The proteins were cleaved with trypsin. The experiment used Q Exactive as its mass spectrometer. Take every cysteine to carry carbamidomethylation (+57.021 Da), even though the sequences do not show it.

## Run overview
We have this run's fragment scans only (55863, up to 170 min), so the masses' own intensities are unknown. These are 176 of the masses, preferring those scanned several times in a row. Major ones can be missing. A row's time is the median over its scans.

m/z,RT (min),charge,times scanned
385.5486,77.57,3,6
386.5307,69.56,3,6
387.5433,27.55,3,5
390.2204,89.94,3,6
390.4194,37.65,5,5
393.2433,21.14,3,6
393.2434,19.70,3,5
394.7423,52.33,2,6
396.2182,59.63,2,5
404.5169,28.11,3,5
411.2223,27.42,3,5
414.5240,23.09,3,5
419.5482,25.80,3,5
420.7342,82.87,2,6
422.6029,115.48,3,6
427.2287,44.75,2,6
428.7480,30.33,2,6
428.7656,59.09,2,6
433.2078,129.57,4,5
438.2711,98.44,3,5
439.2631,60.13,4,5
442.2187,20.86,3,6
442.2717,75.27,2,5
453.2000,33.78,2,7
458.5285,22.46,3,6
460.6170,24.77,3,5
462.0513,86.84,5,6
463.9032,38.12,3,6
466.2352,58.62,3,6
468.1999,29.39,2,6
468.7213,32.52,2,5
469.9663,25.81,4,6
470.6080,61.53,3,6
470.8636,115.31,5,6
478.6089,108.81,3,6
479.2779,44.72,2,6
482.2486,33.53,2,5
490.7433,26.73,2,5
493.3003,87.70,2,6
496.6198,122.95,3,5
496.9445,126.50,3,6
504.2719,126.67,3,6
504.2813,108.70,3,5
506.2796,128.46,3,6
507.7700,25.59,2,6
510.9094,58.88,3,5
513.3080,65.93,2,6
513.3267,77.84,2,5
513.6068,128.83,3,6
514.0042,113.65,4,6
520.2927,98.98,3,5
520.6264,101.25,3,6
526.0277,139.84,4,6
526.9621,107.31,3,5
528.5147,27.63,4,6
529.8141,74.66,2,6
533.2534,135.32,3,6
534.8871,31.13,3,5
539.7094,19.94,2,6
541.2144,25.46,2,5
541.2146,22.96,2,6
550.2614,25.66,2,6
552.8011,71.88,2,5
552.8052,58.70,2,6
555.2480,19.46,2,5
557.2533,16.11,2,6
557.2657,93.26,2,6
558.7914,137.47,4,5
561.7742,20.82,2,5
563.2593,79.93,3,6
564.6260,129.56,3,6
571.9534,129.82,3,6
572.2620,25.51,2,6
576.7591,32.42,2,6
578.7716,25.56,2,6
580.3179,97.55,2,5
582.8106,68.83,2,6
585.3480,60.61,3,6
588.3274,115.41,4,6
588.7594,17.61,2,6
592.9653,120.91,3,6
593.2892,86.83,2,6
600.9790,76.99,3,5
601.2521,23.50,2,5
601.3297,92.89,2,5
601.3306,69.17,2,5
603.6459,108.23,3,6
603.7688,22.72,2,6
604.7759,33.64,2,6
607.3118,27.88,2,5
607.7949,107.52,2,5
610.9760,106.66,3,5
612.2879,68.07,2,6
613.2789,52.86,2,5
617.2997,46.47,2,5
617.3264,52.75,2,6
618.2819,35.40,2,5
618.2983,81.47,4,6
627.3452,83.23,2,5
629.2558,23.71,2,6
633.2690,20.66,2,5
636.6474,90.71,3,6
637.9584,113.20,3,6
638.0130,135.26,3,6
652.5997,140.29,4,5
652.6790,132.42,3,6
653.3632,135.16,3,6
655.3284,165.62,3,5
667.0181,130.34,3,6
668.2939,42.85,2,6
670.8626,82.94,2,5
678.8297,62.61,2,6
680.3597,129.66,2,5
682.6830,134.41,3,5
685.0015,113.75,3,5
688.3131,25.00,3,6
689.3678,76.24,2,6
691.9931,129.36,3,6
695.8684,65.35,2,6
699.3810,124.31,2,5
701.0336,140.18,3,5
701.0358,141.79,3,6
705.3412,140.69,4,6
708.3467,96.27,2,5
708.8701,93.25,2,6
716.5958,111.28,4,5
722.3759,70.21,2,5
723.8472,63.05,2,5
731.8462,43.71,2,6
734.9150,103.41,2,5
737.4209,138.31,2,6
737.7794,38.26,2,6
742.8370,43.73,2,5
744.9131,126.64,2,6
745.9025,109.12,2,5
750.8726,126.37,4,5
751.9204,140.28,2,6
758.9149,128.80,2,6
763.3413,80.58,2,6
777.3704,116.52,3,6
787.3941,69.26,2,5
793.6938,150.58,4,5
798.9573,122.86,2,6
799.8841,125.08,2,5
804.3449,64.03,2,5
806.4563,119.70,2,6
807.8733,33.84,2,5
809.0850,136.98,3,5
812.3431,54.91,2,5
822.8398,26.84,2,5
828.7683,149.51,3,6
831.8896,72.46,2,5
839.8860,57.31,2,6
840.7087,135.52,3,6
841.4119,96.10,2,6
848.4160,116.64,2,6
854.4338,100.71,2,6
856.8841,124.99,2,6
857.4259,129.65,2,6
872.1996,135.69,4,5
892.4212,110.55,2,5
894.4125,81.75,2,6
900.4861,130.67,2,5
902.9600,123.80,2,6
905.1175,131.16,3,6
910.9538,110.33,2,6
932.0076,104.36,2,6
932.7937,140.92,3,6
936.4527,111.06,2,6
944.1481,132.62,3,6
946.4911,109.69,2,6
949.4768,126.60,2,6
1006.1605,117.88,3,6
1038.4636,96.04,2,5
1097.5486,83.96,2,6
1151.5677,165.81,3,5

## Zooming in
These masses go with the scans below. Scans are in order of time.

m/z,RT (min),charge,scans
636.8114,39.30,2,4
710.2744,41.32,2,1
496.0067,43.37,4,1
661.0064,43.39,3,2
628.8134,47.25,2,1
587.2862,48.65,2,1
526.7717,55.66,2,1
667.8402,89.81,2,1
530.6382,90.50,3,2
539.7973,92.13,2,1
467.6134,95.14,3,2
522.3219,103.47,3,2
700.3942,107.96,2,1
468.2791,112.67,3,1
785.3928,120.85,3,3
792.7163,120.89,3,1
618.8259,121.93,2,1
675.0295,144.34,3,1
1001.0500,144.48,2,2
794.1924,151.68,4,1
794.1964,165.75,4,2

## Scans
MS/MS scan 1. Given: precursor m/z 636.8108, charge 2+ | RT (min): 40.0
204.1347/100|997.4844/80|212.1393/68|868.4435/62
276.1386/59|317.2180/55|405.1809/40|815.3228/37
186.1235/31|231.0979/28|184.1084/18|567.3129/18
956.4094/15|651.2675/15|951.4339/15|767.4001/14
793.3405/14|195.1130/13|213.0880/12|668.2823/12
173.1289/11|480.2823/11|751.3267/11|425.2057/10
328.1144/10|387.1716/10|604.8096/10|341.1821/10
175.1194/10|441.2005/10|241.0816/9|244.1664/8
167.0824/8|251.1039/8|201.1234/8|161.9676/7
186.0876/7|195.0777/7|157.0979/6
Assignments:
204.1347,y2
317.2180,y3
480.2823,y4
767.4001,y7
868.4435,y8
997.4844,y9
276.1386,b2
405.1809,b3
793.3405,b7
956.4094,b8
186.1235,y2-H2O
212.1393,b2-CH4SO
341.1821,b3-CH4SO
387.1716,b3-H2O
604.8096,precursor-CH4SO^2+
213.0880,ET-H2O internal
231.0979,ET internal
Candidate sequences:
#1 M(ox)KETSEAYLGK, secure

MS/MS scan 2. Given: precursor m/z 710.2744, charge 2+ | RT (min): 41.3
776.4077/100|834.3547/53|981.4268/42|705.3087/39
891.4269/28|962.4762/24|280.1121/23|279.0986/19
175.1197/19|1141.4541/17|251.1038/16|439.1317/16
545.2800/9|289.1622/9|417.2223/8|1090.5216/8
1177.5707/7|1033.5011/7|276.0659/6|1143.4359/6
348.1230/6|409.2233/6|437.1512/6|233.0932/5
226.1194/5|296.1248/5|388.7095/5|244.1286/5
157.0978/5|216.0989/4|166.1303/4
Assignments:
175.1197,y1
289.1622,y2
417.2223,y3
545.2800,y4
705.3087,y5
834.3547,y6
981.4268,y7
1141.4541,y8
279.0986,b2
439.1317,b3
251.1038,a2
276.0659,DC internal
437.1512,CFE internal
Candidate sequences:
#1 YDCFECQQNR, secure

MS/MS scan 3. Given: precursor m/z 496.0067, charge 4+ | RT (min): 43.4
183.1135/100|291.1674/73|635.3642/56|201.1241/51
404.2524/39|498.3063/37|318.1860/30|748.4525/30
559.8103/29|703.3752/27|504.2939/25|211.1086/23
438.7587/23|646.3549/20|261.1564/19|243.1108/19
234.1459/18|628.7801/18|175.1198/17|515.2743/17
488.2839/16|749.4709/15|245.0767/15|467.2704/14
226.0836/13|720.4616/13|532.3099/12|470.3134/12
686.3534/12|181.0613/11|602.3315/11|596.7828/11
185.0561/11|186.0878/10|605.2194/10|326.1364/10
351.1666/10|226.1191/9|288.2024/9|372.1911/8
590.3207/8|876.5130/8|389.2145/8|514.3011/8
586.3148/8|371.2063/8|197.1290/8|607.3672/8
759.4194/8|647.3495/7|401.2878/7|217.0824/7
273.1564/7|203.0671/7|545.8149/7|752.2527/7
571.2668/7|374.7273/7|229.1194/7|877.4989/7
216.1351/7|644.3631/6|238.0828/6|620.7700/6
Assignments:
234.1459,y2
291.1674,y3
404.2524,y4
532.3099,y5
646.3549,y6
703.3752,y7
748.4525,b6
374.7273,b6^2+
876.5130,b7
438.7587,b7^2+
467.2704,b8^2+
559.8103,b10^2+
216.1351,y2-H2O
273.1564,y3-H2O
514.3011,y5-H2O
686.3534,y7-NH3
243.1108,QGG internal
Candidate sequences:
#1 REILHVQGGQCGNQIGSK, secure

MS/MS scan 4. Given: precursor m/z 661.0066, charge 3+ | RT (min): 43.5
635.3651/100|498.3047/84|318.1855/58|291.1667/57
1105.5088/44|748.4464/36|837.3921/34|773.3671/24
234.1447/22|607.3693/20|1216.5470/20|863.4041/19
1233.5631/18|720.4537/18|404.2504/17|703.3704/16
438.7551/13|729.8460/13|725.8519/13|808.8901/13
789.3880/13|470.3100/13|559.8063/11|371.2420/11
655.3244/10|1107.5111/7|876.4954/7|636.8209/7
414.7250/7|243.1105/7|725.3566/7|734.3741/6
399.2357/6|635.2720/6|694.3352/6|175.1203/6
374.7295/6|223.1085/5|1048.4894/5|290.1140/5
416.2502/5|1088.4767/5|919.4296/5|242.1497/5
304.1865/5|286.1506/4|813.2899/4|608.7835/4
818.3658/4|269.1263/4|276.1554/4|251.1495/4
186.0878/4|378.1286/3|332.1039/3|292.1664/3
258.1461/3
Same neutral mass as scan 3, in a different charge state and at about the same time. Recurring here: scan 3's b6, b6^2+, b7^2+, b10^2+, y2, y3, y4 and y7.
Assignments:
234.1447,y2
291.1667,y3
404.2504,y4
703.3704,y7
863.4041,y8
1048.4894,y10
1105.5088,y11
1233.5631,y12
286.1506,b2
399.2357,b3
748.4464,b6
374.7295,b6^2+
438.7551,b7^2+
559.8063,b10^2+
725.3566,b13^2+
789.3880,b14^2+
258.1461,y5-NH3^2+
1088.4767,y11-NH3
1216.5470,y12-NH3
269.1263,b2-NH3
371.2420,a3
720.4537,a6
655.3244,precursor-NH3^3+
186.0878,QG internal
242.1497,QI internal
243.1105,NQ internal
251.1495,LH internal
332.1039,CGN internal
Candidate sequences:
#1 REILHVQGGQCGNQIGSK, secure

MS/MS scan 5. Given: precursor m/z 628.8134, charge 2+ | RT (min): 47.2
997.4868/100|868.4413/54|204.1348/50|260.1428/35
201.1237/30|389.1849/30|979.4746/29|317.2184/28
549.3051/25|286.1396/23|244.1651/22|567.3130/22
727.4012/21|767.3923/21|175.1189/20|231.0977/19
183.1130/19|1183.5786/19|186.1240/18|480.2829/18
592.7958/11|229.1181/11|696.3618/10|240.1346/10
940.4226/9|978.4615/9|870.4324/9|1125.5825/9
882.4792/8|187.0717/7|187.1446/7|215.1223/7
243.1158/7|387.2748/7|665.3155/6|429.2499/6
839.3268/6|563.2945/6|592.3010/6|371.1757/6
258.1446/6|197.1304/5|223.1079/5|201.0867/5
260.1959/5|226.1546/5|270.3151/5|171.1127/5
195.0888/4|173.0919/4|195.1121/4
Against scan 1, this peptide measures about 15.99 Da lighter. The peaks in common include scan 1's y2, y3, y4, y7, y8 and y9. Moved by the same mass: that scan's b2 to 260.1428, b3 to 389.1849, b8 to 940.4226.
Assignments:
204.1348,y2
317.2184,y3
480.2829,y4
767.3923,y7
868.4413,y8
997.4868,y9
1125.5825,y10
563.2945,y10^2+
260.1428,b2
389.1849,b3
940.4226,b8
186.1240,y2-H2O
979.4746,y9-H2O
243.1158,b2-NH3
371.1757,b3-H2O
171.1127,LG internal
173.0919,EA-CO internal
201.0867,EA internal
231.0977,ET internal
240.1346,KE-H2O internal
258.1446,KE internal
Candidate sequences:
#1 MKETSEAYLGK, secure

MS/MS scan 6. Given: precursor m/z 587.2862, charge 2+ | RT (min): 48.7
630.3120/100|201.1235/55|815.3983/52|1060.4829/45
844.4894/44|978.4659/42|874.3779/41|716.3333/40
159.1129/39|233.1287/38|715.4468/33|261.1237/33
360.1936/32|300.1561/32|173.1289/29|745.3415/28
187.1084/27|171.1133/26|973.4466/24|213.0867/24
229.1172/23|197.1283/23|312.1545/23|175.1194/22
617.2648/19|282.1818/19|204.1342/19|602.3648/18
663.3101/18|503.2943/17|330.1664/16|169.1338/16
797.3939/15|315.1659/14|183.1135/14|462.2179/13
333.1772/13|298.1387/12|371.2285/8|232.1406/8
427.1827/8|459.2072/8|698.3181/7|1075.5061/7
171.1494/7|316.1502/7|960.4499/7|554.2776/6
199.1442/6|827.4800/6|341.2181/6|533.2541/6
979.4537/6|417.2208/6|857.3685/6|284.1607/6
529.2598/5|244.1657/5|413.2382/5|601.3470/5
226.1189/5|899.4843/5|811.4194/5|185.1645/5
Assignments: -
Candidate sequences: unassigned

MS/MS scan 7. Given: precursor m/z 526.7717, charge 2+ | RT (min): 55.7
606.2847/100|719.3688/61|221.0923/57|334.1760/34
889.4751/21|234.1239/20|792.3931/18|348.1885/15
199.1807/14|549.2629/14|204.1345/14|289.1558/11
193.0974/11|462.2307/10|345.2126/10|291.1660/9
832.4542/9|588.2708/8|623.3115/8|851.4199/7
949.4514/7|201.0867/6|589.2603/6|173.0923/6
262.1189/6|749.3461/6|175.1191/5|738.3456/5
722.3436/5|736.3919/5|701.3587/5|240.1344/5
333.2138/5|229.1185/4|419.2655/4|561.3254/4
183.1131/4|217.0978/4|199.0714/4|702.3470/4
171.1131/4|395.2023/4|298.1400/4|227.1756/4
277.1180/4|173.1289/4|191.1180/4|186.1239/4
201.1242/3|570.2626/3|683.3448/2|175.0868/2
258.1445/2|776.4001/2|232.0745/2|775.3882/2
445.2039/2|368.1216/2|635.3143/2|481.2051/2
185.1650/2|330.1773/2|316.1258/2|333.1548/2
Assignments:
204.1345,y2
291.1660,y3
348.1885,y4
462.2307,y5
549.2629,y6
606.2847,y7
719.3688,y8
832.4542,y9
889.4751,y10
221.0923,b2
334.1760,b3
186.1239,y2-H2O
330.1773,y4-H2O
445.2039,y5-NH3
588.2708,y7-H2O
589.2603,y7-NH3
701.3587,y8-H2O
702.3470,y8-NH3
193.0974,a2
171.1131,GL internal
199.1807,LI-CO internal
227.1756,LI internal
240.1344,IGS-H2O internal
258.1445,IGS internal
316.1258,GSNG internal
Candidate sequences:
#1 YGLIGSNGSGK, secure

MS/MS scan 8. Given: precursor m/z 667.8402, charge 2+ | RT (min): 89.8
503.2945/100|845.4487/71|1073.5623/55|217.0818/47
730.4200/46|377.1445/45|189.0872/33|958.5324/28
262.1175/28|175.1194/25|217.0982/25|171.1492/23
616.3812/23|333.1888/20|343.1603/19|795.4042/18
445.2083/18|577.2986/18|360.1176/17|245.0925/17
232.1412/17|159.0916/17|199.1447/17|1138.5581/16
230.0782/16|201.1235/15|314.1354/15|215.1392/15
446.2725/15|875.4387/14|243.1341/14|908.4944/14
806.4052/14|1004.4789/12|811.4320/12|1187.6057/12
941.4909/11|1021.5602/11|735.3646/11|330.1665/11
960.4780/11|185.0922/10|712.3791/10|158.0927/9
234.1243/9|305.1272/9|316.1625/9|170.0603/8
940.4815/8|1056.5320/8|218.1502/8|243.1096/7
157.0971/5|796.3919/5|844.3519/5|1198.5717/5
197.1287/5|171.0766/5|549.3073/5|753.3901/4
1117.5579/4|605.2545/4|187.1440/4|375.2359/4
Assignments:
175.1194,y1
232.1412,y2
333.1888,y3
446.2725,y4
503.2945,y5
616.3812,y6
730.4200,y7
845.4487,y8
958.5324,y9
1073.5623,y10
1187.6057,y11
262.1175,b2
377.1445,b3
605.2545,b5
158.0927,y1-NH3
316.1625,y3-NH3
1056.5320,y10-NH3
245.0925,b2-NH3
360.1176,b3-NH3
234.1243,a2
187.1440,IT-CO internal
197.1287,IT-H2O internal
215.1392,IT internal
230.0782,ND internal
343.1603,NDL internal
Candidate sequences:
#1 FNDLDNIGITGR, secure

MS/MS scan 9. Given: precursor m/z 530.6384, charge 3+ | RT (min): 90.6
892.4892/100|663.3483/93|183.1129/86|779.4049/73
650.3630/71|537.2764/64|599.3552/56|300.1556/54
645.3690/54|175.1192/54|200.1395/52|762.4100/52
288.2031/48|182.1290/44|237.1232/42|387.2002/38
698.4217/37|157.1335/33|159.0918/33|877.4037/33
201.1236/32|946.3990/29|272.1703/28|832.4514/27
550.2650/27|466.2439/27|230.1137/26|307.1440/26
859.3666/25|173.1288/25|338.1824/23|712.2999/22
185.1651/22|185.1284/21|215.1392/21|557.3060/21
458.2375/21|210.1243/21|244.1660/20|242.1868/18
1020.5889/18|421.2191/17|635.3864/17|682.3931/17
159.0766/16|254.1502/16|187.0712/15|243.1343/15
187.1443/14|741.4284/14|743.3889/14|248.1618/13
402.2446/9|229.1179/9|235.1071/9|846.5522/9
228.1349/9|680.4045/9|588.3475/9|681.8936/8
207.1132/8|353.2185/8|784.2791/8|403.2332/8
Assignments:
175.1192,y1
338.1824,y2
466.2439,y3
537.2764,y4
650.3630,y5
779.4049,y6
892.4892,y7
1020.5889,y8
681.8936,y12^2+
228.1349,b2
698.4217,b7
210.1243,b2-H2O
680.4045,b7-H2O
200.1395,a2
230.1137,AGT internal
Candidate sequences:
#1 QVAGTLKLELAQYR, secure

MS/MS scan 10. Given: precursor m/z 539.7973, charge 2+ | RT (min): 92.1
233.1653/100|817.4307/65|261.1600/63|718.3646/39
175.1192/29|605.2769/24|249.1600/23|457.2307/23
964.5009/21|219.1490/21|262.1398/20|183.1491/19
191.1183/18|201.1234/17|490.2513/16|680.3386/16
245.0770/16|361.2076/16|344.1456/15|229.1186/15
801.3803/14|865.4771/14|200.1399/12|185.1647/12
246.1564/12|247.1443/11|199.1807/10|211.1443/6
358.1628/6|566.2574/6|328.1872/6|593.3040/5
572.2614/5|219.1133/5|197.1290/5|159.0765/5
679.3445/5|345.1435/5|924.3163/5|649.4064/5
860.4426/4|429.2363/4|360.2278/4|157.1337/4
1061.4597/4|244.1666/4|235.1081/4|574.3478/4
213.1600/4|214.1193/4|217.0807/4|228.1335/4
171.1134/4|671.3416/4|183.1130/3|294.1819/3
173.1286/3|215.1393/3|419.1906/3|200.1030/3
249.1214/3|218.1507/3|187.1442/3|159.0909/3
Assignments:
262.1398,y2
361.2076,y3
490.2513,y4
605.2769,y5
718.3646,y6
817.4307,y7
964.5009,y8
261.1600,b2
360.2278,b3
233.1653,a2
185.1647,VI-CO internal
201.1234,ID-CO internal
213.1600,VI internal
217.0807,DE-CO internal
219.1490,FV-CO internal
229.1186,ID internal
245.0770,DE internal
247.1443,FV internal
328.1872,VID internal
344.1456,DEV internal
358.1628,IDE internal
457.2307,VIDE internal
Candidate sequences:
#1 IFVIDEVDK selected as M+1, secure

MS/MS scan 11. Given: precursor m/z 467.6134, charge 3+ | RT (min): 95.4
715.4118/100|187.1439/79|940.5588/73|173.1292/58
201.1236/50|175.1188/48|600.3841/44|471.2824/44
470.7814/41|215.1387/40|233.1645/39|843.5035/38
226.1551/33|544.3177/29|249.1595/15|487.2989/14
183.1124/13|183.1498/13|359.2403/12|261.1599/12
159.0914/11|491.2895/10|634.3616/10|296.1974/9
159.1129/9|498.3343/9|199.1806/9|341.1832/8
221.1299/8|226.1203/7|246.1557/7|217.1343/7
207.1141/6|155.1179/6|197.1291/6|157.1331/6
Assignments:
175.1188,y1
246.1557,y2
359.2403,y3
487.2989,y4
600.3841,y5
715.4118,y6
843.5035,y7
940.5588,y8
470.7814,y8^2+
544.3177,y9^2+
201.1236,b2
183.1124,b2-H2O
296.1974,b3-H2O
173.1292,a2
187.1439,TI-CO internal
197.1291,TI-H2O internal
215.1387,TI internal
226.1551,PK internal
233.1645,IF-CO internal
261.1599,IF internal
341.1832,PKD internal
471.2824,y8^2+ iso1
Candidate sequences:
#1 VTIFPKDIQLAR, secure

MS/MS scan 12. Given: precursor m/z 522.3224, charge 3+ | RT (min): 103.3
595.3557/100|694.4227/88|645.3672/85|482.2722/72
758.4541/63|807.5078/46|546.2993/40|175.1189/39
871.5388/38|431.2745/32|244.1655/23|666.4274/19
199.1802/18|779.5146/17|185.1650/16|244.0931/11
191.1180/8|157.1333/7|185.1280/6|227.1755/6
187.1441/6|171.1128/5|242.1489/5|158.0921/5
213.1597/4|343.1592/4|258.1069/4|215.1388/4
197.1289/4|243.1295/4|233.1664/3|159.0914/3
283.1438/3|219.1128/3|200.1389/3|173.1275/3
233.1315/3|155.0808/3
Assignments:
175.1189,y1
431.2745,y3
546.2993,y4
645.3672,y5
758.4541,y6
871.5388,y7
482.2722,b4
595.3557,b5
694.4227,b6
807.5078,b7
158.0921,y1-NH3
666.4274,a6
779.5146,a7
185.1650,LV-CO internal
199.1802,LI-CO internal
213.1597,LV internal
227.1755,LI internal
244.0931,DQ internal
343.1592,VDQ internal
Candidate sequences:
#1 RLPDLVLIVDQKR, secure

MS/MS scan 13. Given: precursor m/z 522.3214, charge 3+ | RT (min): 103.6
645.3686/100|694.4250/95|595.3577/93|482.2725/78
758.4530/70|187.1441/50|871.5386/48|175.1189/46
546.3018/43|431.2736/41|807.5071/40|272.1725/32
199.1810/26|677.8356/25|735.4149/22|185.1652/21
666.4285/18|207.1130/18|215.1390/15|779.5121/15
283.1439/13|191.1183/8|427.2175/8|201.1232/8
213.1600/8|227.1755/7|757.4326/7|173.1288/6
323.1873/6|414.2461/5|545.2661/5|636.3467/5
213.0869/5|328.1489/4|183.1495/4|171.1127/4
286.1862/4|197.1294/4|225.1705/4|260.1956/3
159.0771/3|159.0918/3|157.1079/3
Same precursor as scan 12 and at about the same time. The peaks in common include scan 12's b6, b7, y1, y3, y4, y5, y6 and y7.
Assignments:
175.1189,y1
431.2736,y3
546.3018,y4
645.3686,y5
323.1873,y5^2+
758.4530,y6
871.5386,y7
482.2725,b4
595.3577,b5
694.4250,b6
807.5071,b7
157.1079,y1-H2O
286.1862,y2-NH3
414.2461,y3-NH3
666.4285,a6
779.5121,a7
185.1652,LV-CO internal
199.1810,LI-CO internal
213.0869,PD internal
213.1600,LV internal
227.1755,LI internal
Candidate sequences:
#1 RLPDLVLIVDQKR, secure

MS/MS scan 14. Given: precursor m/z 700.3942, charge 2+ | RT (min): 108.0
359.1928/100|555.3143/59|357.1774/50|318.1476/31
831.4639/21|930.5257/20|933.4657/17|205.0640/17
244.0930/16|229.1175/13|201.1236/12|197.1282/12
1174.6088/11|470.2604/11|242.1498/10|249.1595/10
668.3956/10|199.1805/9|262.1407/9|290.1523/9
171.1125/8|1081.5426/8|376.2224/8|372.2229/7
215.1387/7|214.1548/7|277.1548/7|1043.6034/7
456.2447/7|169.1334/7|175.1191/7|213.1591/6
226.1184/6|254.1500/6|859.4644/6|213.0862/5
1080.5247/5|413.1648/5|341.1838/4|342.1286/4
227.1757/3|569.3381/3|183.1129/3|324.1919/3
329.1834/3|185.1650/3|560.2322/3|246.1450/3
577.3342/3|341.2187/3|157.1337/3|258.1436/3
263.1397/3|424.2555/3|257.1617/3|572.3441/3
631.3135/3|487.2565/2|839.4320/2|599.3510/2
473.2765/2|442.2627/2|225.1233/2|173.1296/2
Assignments:
262.1407,y2
359.1928,y3
555.3143,y5
668.3956,y6
831.4639,y7
930.5257,y8
1043.6034,y9
229.1175,b2
357.1774,b3
470.2604,b4
569.3381,b5
341.1838,y3-H2O
577.3342,y10-H2O^2+
201.1236,a2
329.1834,a3
169.1334,PV-CO internal
185.1650,LV-CO internal
197.1282,PV internal
213.0862,PD internal
213.1591,LV internal
214.1548,QL-CO internal
242.1498,QL internal
244.0930,DQ internal
249.1595,YI-CO internal
263.1397,VY internal
277.1548,YI internal
341.2187,QLV internal
376.2224,LVY internal
456.2447,DQLV internal
473.2765,VYIP internal
Candidate sequences:
#1 LDQLVYIPVPDK, secure

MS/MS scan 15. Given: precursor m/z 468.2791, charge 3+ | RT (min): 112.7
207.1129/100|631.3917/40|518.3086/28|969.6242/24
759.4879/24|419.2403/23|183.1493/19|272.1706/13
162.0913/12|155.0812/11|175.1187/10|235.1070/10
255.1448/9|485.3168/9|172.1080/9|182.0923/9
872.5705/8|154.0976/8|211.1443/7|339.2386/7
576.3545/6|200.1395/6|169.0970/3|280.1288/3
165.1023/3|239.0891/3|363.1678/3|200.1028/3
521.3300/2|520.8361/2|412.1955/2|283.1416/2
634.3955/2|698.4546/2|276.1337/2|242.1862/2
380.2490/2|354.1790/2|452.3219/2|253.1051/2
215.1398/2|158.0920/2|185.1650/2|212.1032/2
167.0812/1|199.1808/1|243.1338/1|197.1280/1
Assignments:
175.1187,y1
272.1706,y2
419.2403,y3
518.3086,y4
631.3917,y5
759.4879,y6
380.2490,y6^2+
872.5705,y7
969.6242,y8
485.3168,y8^2+
520.8361,y9^2+
235.1070,b2
363.1678,b3
158.0920,y1-NH3
255.1448,y2-NH3
576.3545,y10-NH3^2+
207.1129,a2
169.0970,AP internal
172.1080,QA-CO internal
183.1493,PI-CO internal
200.1028,QA internal
211.1443,PI internal
242.1862,IK internal
276.1337,FQ internal
339.2386,PIK internal
452.3219,PIKL internal
Candidate sequences:
#1 SFQAPIKLVFPR, secure

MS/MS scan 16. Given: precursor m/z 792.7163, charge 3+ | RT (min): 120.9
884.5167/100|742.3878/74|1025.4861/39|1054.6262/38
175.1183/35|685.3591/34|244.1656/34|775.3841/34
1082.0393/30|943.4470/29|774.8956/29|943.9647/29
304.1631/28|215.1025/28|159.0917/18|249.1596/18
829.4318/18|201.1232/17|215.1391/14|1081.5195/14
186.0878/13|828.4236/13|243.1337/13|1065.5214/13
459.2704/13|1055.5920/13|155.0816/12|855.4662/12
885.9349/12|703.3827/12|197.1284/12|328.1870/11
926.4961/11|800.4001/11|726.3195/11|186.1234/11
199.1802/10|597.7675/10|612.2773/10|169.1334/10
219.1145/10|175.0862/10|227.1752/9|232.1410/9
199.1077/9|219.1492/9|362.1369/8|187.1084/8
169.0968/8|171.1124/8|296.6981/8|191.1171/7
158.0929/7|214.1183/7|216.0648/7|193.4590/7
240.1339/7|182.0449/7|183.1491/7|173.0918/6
Assignments:
175.1183,y1
459.2704,y4
685.3591,y6
742.3878,y7
855.4662,y8
926.4961,y9
828.4236,y16^2+
885.9349,y17^2+
943.4470,y18^2+
1081.5195,y20^2+
215.1025,b2
328.1870,b3
158.0929,y1-NH3
187.1084,a2
Candidate sequences:
#1 VDLYDDGHTAIVEAIGPELGNR with a sodium ion in place of a proton (+21.982 Da) (unlocalised), probable

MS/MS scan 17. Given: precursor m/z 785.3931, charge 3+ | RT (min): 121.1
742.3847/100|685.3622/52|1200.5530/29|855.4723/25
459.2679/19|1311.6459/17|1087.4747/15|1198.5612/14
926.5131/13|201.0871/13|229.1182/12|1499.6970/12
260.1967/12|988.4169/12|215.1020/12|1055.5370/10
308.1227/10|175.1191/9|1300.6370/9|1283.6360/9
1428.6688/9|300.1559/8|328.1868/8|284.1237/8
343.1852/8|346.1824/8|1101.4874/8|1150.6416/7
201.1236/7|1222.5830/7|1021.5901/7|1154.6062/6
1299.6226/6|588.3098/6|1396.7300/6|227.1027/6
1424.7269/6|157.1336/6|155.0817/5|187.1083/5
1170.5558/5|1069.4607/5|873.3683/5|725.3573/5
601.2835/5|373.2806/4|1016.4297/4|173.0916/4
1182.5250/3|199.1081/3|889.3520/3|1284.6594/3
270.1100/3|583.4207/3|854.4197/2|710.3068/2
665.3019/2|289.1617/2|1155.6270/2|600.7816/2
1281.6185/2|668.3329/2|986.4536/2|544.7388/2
Compared with scan 16, the neutral mass is about 21.97 Da lighter. The peaks in common include scan 16's b2, b3, y1, y4, y6, y7, y8 and y9.
Assignments:
175.1191,y1
289.1617,y2
346.1824,y3
459.2679,y4
588.3098,y5
685.3622,y6
343.1852,y6^2+
742.3847,y7
855.4723,y8
926.5131,y9
1055.5370,y10
1154.6062,y11
215.1020,b2
328.1868,b3
1016.4297,b9
1087.4747,b10
1200.5530,b11
600.7816,b11^2+
1299.6226,b12
1428.6688,b13
1499.6970,b14
668.3329,y6-NH3
725.3573,y7-NH3
1069.4607,b10-H2O
1281.6185,b12-H2O
187.1083,a2
155.0817,GP internal
173.0916,TA internal
199.1081,PE-CO internal
201.0871,EA internal
201.1236,DL-CO internal
227.1027,PE internal
229.1182,DL internal
284.1237,GPE internal
300.1559,VEA internal
1300.6370,b12 iso1
Candidate sequences:
#1 VDLYDDGHTAIVEAIGPELGNR, secure

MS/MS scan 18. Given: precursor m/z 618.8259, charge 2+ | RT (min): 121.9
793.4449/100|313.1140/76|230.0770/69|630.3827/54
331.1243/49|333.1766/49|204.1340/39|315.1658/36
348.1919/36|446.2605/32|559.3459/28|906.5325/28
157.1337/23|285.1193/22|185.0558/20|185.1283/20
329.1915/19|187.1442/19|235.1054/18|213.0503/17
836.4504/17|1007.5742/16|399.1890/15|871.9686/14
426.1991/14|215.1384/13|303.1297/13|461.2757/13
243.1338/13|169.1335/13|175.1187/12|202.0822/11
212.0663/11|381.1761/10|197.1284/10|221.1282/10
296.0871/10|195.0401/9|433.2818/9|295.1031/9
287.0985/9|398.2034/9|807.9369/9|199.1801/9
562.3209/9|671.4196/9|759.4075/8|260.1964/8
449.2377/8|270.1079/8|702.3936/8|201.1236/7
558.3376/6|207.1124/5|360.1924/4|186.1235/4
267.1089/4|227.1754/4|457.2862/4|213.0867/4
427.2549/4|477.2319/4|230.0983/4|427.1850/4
Assignments:
204.1340,y2
333.1766,y3
446.2605,y4
559.3459,y5
630.3827,y6
793.4449,y7
906.5325,y8
1007.5742,y9
230.0770,b2
331.1243,b3
186.1235,y2-H2O
315.1658,y3-H2O
212.0663,b2-H2O
213.0503,b2-NH3
313.1140,b3-H2O
426.1991,b4-H2O
427.1850,b4-NH3
202.0822,a2
303.1297,a3
157.1337,AL-CO internal
185.1283,AL internal
187.1442,TL-CO internal
197.1284,TL-H2O internal
199.1801,LI-CO internal
207.1124,YA-CO internal
215.1384,TL internal
227.1754,LI internal
235.1054,YA internal
243.1338,IE internal
348.1919,LYA internal
427.2549,ALIE internal
449.2377,TLYA internal
461.2757,LYAL internal
Candidate sequences:
#1 DNTLYALIEGK, secure

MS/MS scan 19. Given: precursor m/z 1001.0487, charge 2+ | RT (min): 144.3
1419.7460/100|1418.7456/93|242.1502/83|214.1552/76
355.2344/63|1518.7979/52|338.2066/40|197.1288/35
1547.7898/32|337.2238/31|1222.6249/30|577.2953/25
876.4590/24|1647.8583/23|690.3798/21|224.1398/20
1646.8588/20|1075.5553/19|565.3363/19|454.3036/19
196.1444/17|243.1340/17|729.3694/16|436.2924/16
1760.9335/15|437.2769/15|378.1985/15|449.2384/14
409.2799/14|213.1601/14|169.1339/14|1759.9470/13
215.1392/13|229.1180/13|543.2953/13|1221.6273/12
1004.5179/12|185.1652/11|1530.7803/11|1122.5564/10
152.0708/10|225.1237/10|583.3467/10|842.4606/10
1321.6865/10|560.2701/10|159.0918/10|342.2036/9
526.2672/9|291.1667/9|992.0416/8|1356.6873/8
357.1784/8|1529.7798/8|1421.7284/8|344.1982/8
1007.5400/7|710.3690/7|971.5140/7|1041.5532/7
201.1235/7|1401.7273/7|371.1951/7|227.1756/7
Assignments:
291.1667,y3
378.1985,y4
449.2384,y5
577.2953,y6
690.3798,y7
876.4590,y8
1004.5179,y9
1075.5553,y10
1222.6249,y11
1321.6865,y12
1418.7456,y13
1547.7898,y14
1646.8588,y15
1759.9470,y16
242.1502,b2
355.2344,b3
454.3036,b4
583.3467,b5
560.2701,y6-NH3
1401.7273,y13-NH3
1529.7798,y14-H2O
224.1398,b2-H2O
225.1237,b2-NH3
337.2238,b3-H2O
338.2066,b3-NH3
436.2924,b4-H2O
437.2769,b4-NH3
565.3363,b5-H2O
214.1552,a2
992.0416,precursor-H2O^2+
169.1339,PV-CO internal
185.1652,LV-CO internal
197.1288,PV internal
201.1235,VE-CO internal
213.1601,LV internal
227.1756,IL internal
229.1180,VE internal
342.2036,LVE internal
344.1982,PVF internal
543.2953,PVFAQ internal
729.3694,PVFAQW internal
159.0918,imm W
1419.7460,y13 iso1
1530.7803,y14-H2O iso1
1647.8583,y15 iso1
Candidate sequences:
#1 QILVEPVFAQWIQASSGK, probable

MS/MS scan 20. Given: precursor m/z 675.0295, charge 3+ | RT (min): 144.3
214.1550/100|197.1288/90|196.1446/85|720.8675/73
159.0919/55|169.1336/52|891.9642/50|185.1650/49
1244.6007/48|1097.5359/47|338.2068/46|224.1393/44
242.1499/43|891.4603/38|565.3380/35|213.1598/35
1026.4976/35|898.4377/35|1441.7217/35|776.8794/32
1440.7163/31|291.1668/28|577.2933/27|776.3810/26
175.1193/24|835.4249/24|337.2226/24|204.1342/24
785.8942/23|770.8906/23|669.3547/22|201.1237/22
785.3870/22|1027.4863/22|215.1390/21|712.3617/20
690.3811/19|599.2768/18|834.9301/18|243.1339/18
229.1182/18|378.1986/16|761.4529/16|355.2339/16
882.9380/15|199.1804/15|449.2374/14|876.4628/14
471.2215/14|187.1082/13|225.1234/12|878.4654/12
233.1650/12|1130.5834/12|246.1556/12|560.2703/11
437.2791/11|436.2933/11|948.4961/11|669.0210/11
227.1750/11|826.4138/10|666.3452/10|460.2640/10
Assignments: -
Candidate sequences: not identified

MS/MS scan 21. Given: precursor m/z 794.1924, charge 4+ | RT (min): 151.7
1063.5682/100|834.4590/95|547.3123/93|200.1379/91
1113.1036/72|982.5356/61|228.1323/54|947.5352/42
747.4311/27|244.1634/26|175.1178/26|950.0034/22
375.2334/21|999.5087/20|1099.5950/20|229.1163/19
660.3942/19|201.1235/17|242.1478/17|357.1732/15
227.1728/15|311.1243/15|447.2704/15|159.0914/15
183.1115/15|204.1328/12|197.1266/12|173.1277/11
Assignments:
175.1178,y1
375.2334,y3
547.3123,y5
660.3942,y6
747.4311,y7
834.4590,y8
947.5352,y9
242.1478,b2
357.1732,b3
1063.5682,b18^2+
1113.1036,b19^2+
173.1277,IS-CO internal
183.1115,IS-H2O internal
200.1379,NL-CO internal
201.1235,IS internal
228.1323,NL internal
229.1163,LD internal
Candidate sequences:
#1 QLDIERPTYTNLNRLVAQVISSLTASLR selected as M+2, probable

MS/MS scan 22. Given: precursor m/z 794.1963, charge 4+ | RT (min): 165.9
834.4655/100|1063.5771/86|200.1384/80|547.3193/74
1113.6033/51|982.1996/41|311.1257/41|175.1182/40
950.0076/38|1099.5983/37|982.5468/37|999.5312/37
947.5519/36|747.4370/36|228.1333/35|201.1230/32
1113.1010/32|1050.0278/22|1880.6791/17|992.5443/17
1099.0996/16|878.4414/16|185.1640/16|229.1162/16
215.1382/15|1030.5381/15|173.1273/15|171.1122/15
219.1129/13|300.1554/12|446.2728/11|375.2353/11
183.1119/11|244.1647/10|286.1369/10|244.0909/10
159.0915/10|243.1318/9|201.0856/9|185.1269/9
Assignments:
175.1182,y1
375.2353,y3
446.2728,y4
547.3193,y5
747.4370,y7
834.4655,y8
947.5519,y9
999.5312,b17^2+
1063.5771,b18^2+
1113.1010,b19^2+
171.1122,VA internal
173.1273,IS-CO internal
183.1119,IS-H2O internal
200.1384,NL-CO internal
201.1230,IS internal
215.1382,LT internal
228.1333,NL internal
229.1162,LD internal
243.1318,IE internal
1113.6033,b19^2+ iso1
Candidate sequences:
#1 QLDIERPTYTNLNRLVAQVISSLTASLR selected as M+2, probable

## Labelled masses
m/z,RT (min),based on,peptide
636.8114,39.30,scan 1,M(ox)KETSEAYLGK
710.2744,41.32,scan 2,YDCFECQQNR
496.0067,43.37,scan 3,REILHVQGGQCGNQIGSK
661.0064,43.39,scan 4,REILHVQGGQCGNQIGSK
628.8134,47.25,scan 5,MKETSEAYLGK
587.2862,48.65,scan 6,not assigned
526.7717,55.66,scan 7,YGLIGSNGSGK
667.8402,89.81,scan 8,FNDLDNIGITGR
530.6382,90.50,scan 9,QVAGTLKLELAQYR
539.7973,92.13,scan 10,IFVIDEVDK selected as M+1
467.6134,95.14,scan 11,VTIFPKDIQLAR
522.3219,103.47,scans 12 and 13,RLPDLVLIVDQKR
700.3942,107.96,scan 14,LDQLVYIPVPDK
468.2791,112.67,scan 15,SFQAPIKLVFPR
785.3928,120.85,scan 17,VDLYDDGHTAIVEAIGPELGNR
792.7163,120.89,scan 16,"VDLYDDGHTAIVEAIGPELGNR, carrying a sodium ion in place of a proton (+21.982 Da) at an undetermined site"
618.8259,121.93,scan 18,DNTLYALIEGK
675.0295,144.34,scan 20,not assigned
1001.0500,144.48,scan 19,QILVEPVFAQWIQASSGK
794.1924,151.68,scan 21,QLDIERPTYTNLNRLVAQVISSLTASLR selected as M+2
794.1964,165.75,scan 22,QLDIERPTYTNLNRLVAQVISSLTASLR selected as M+2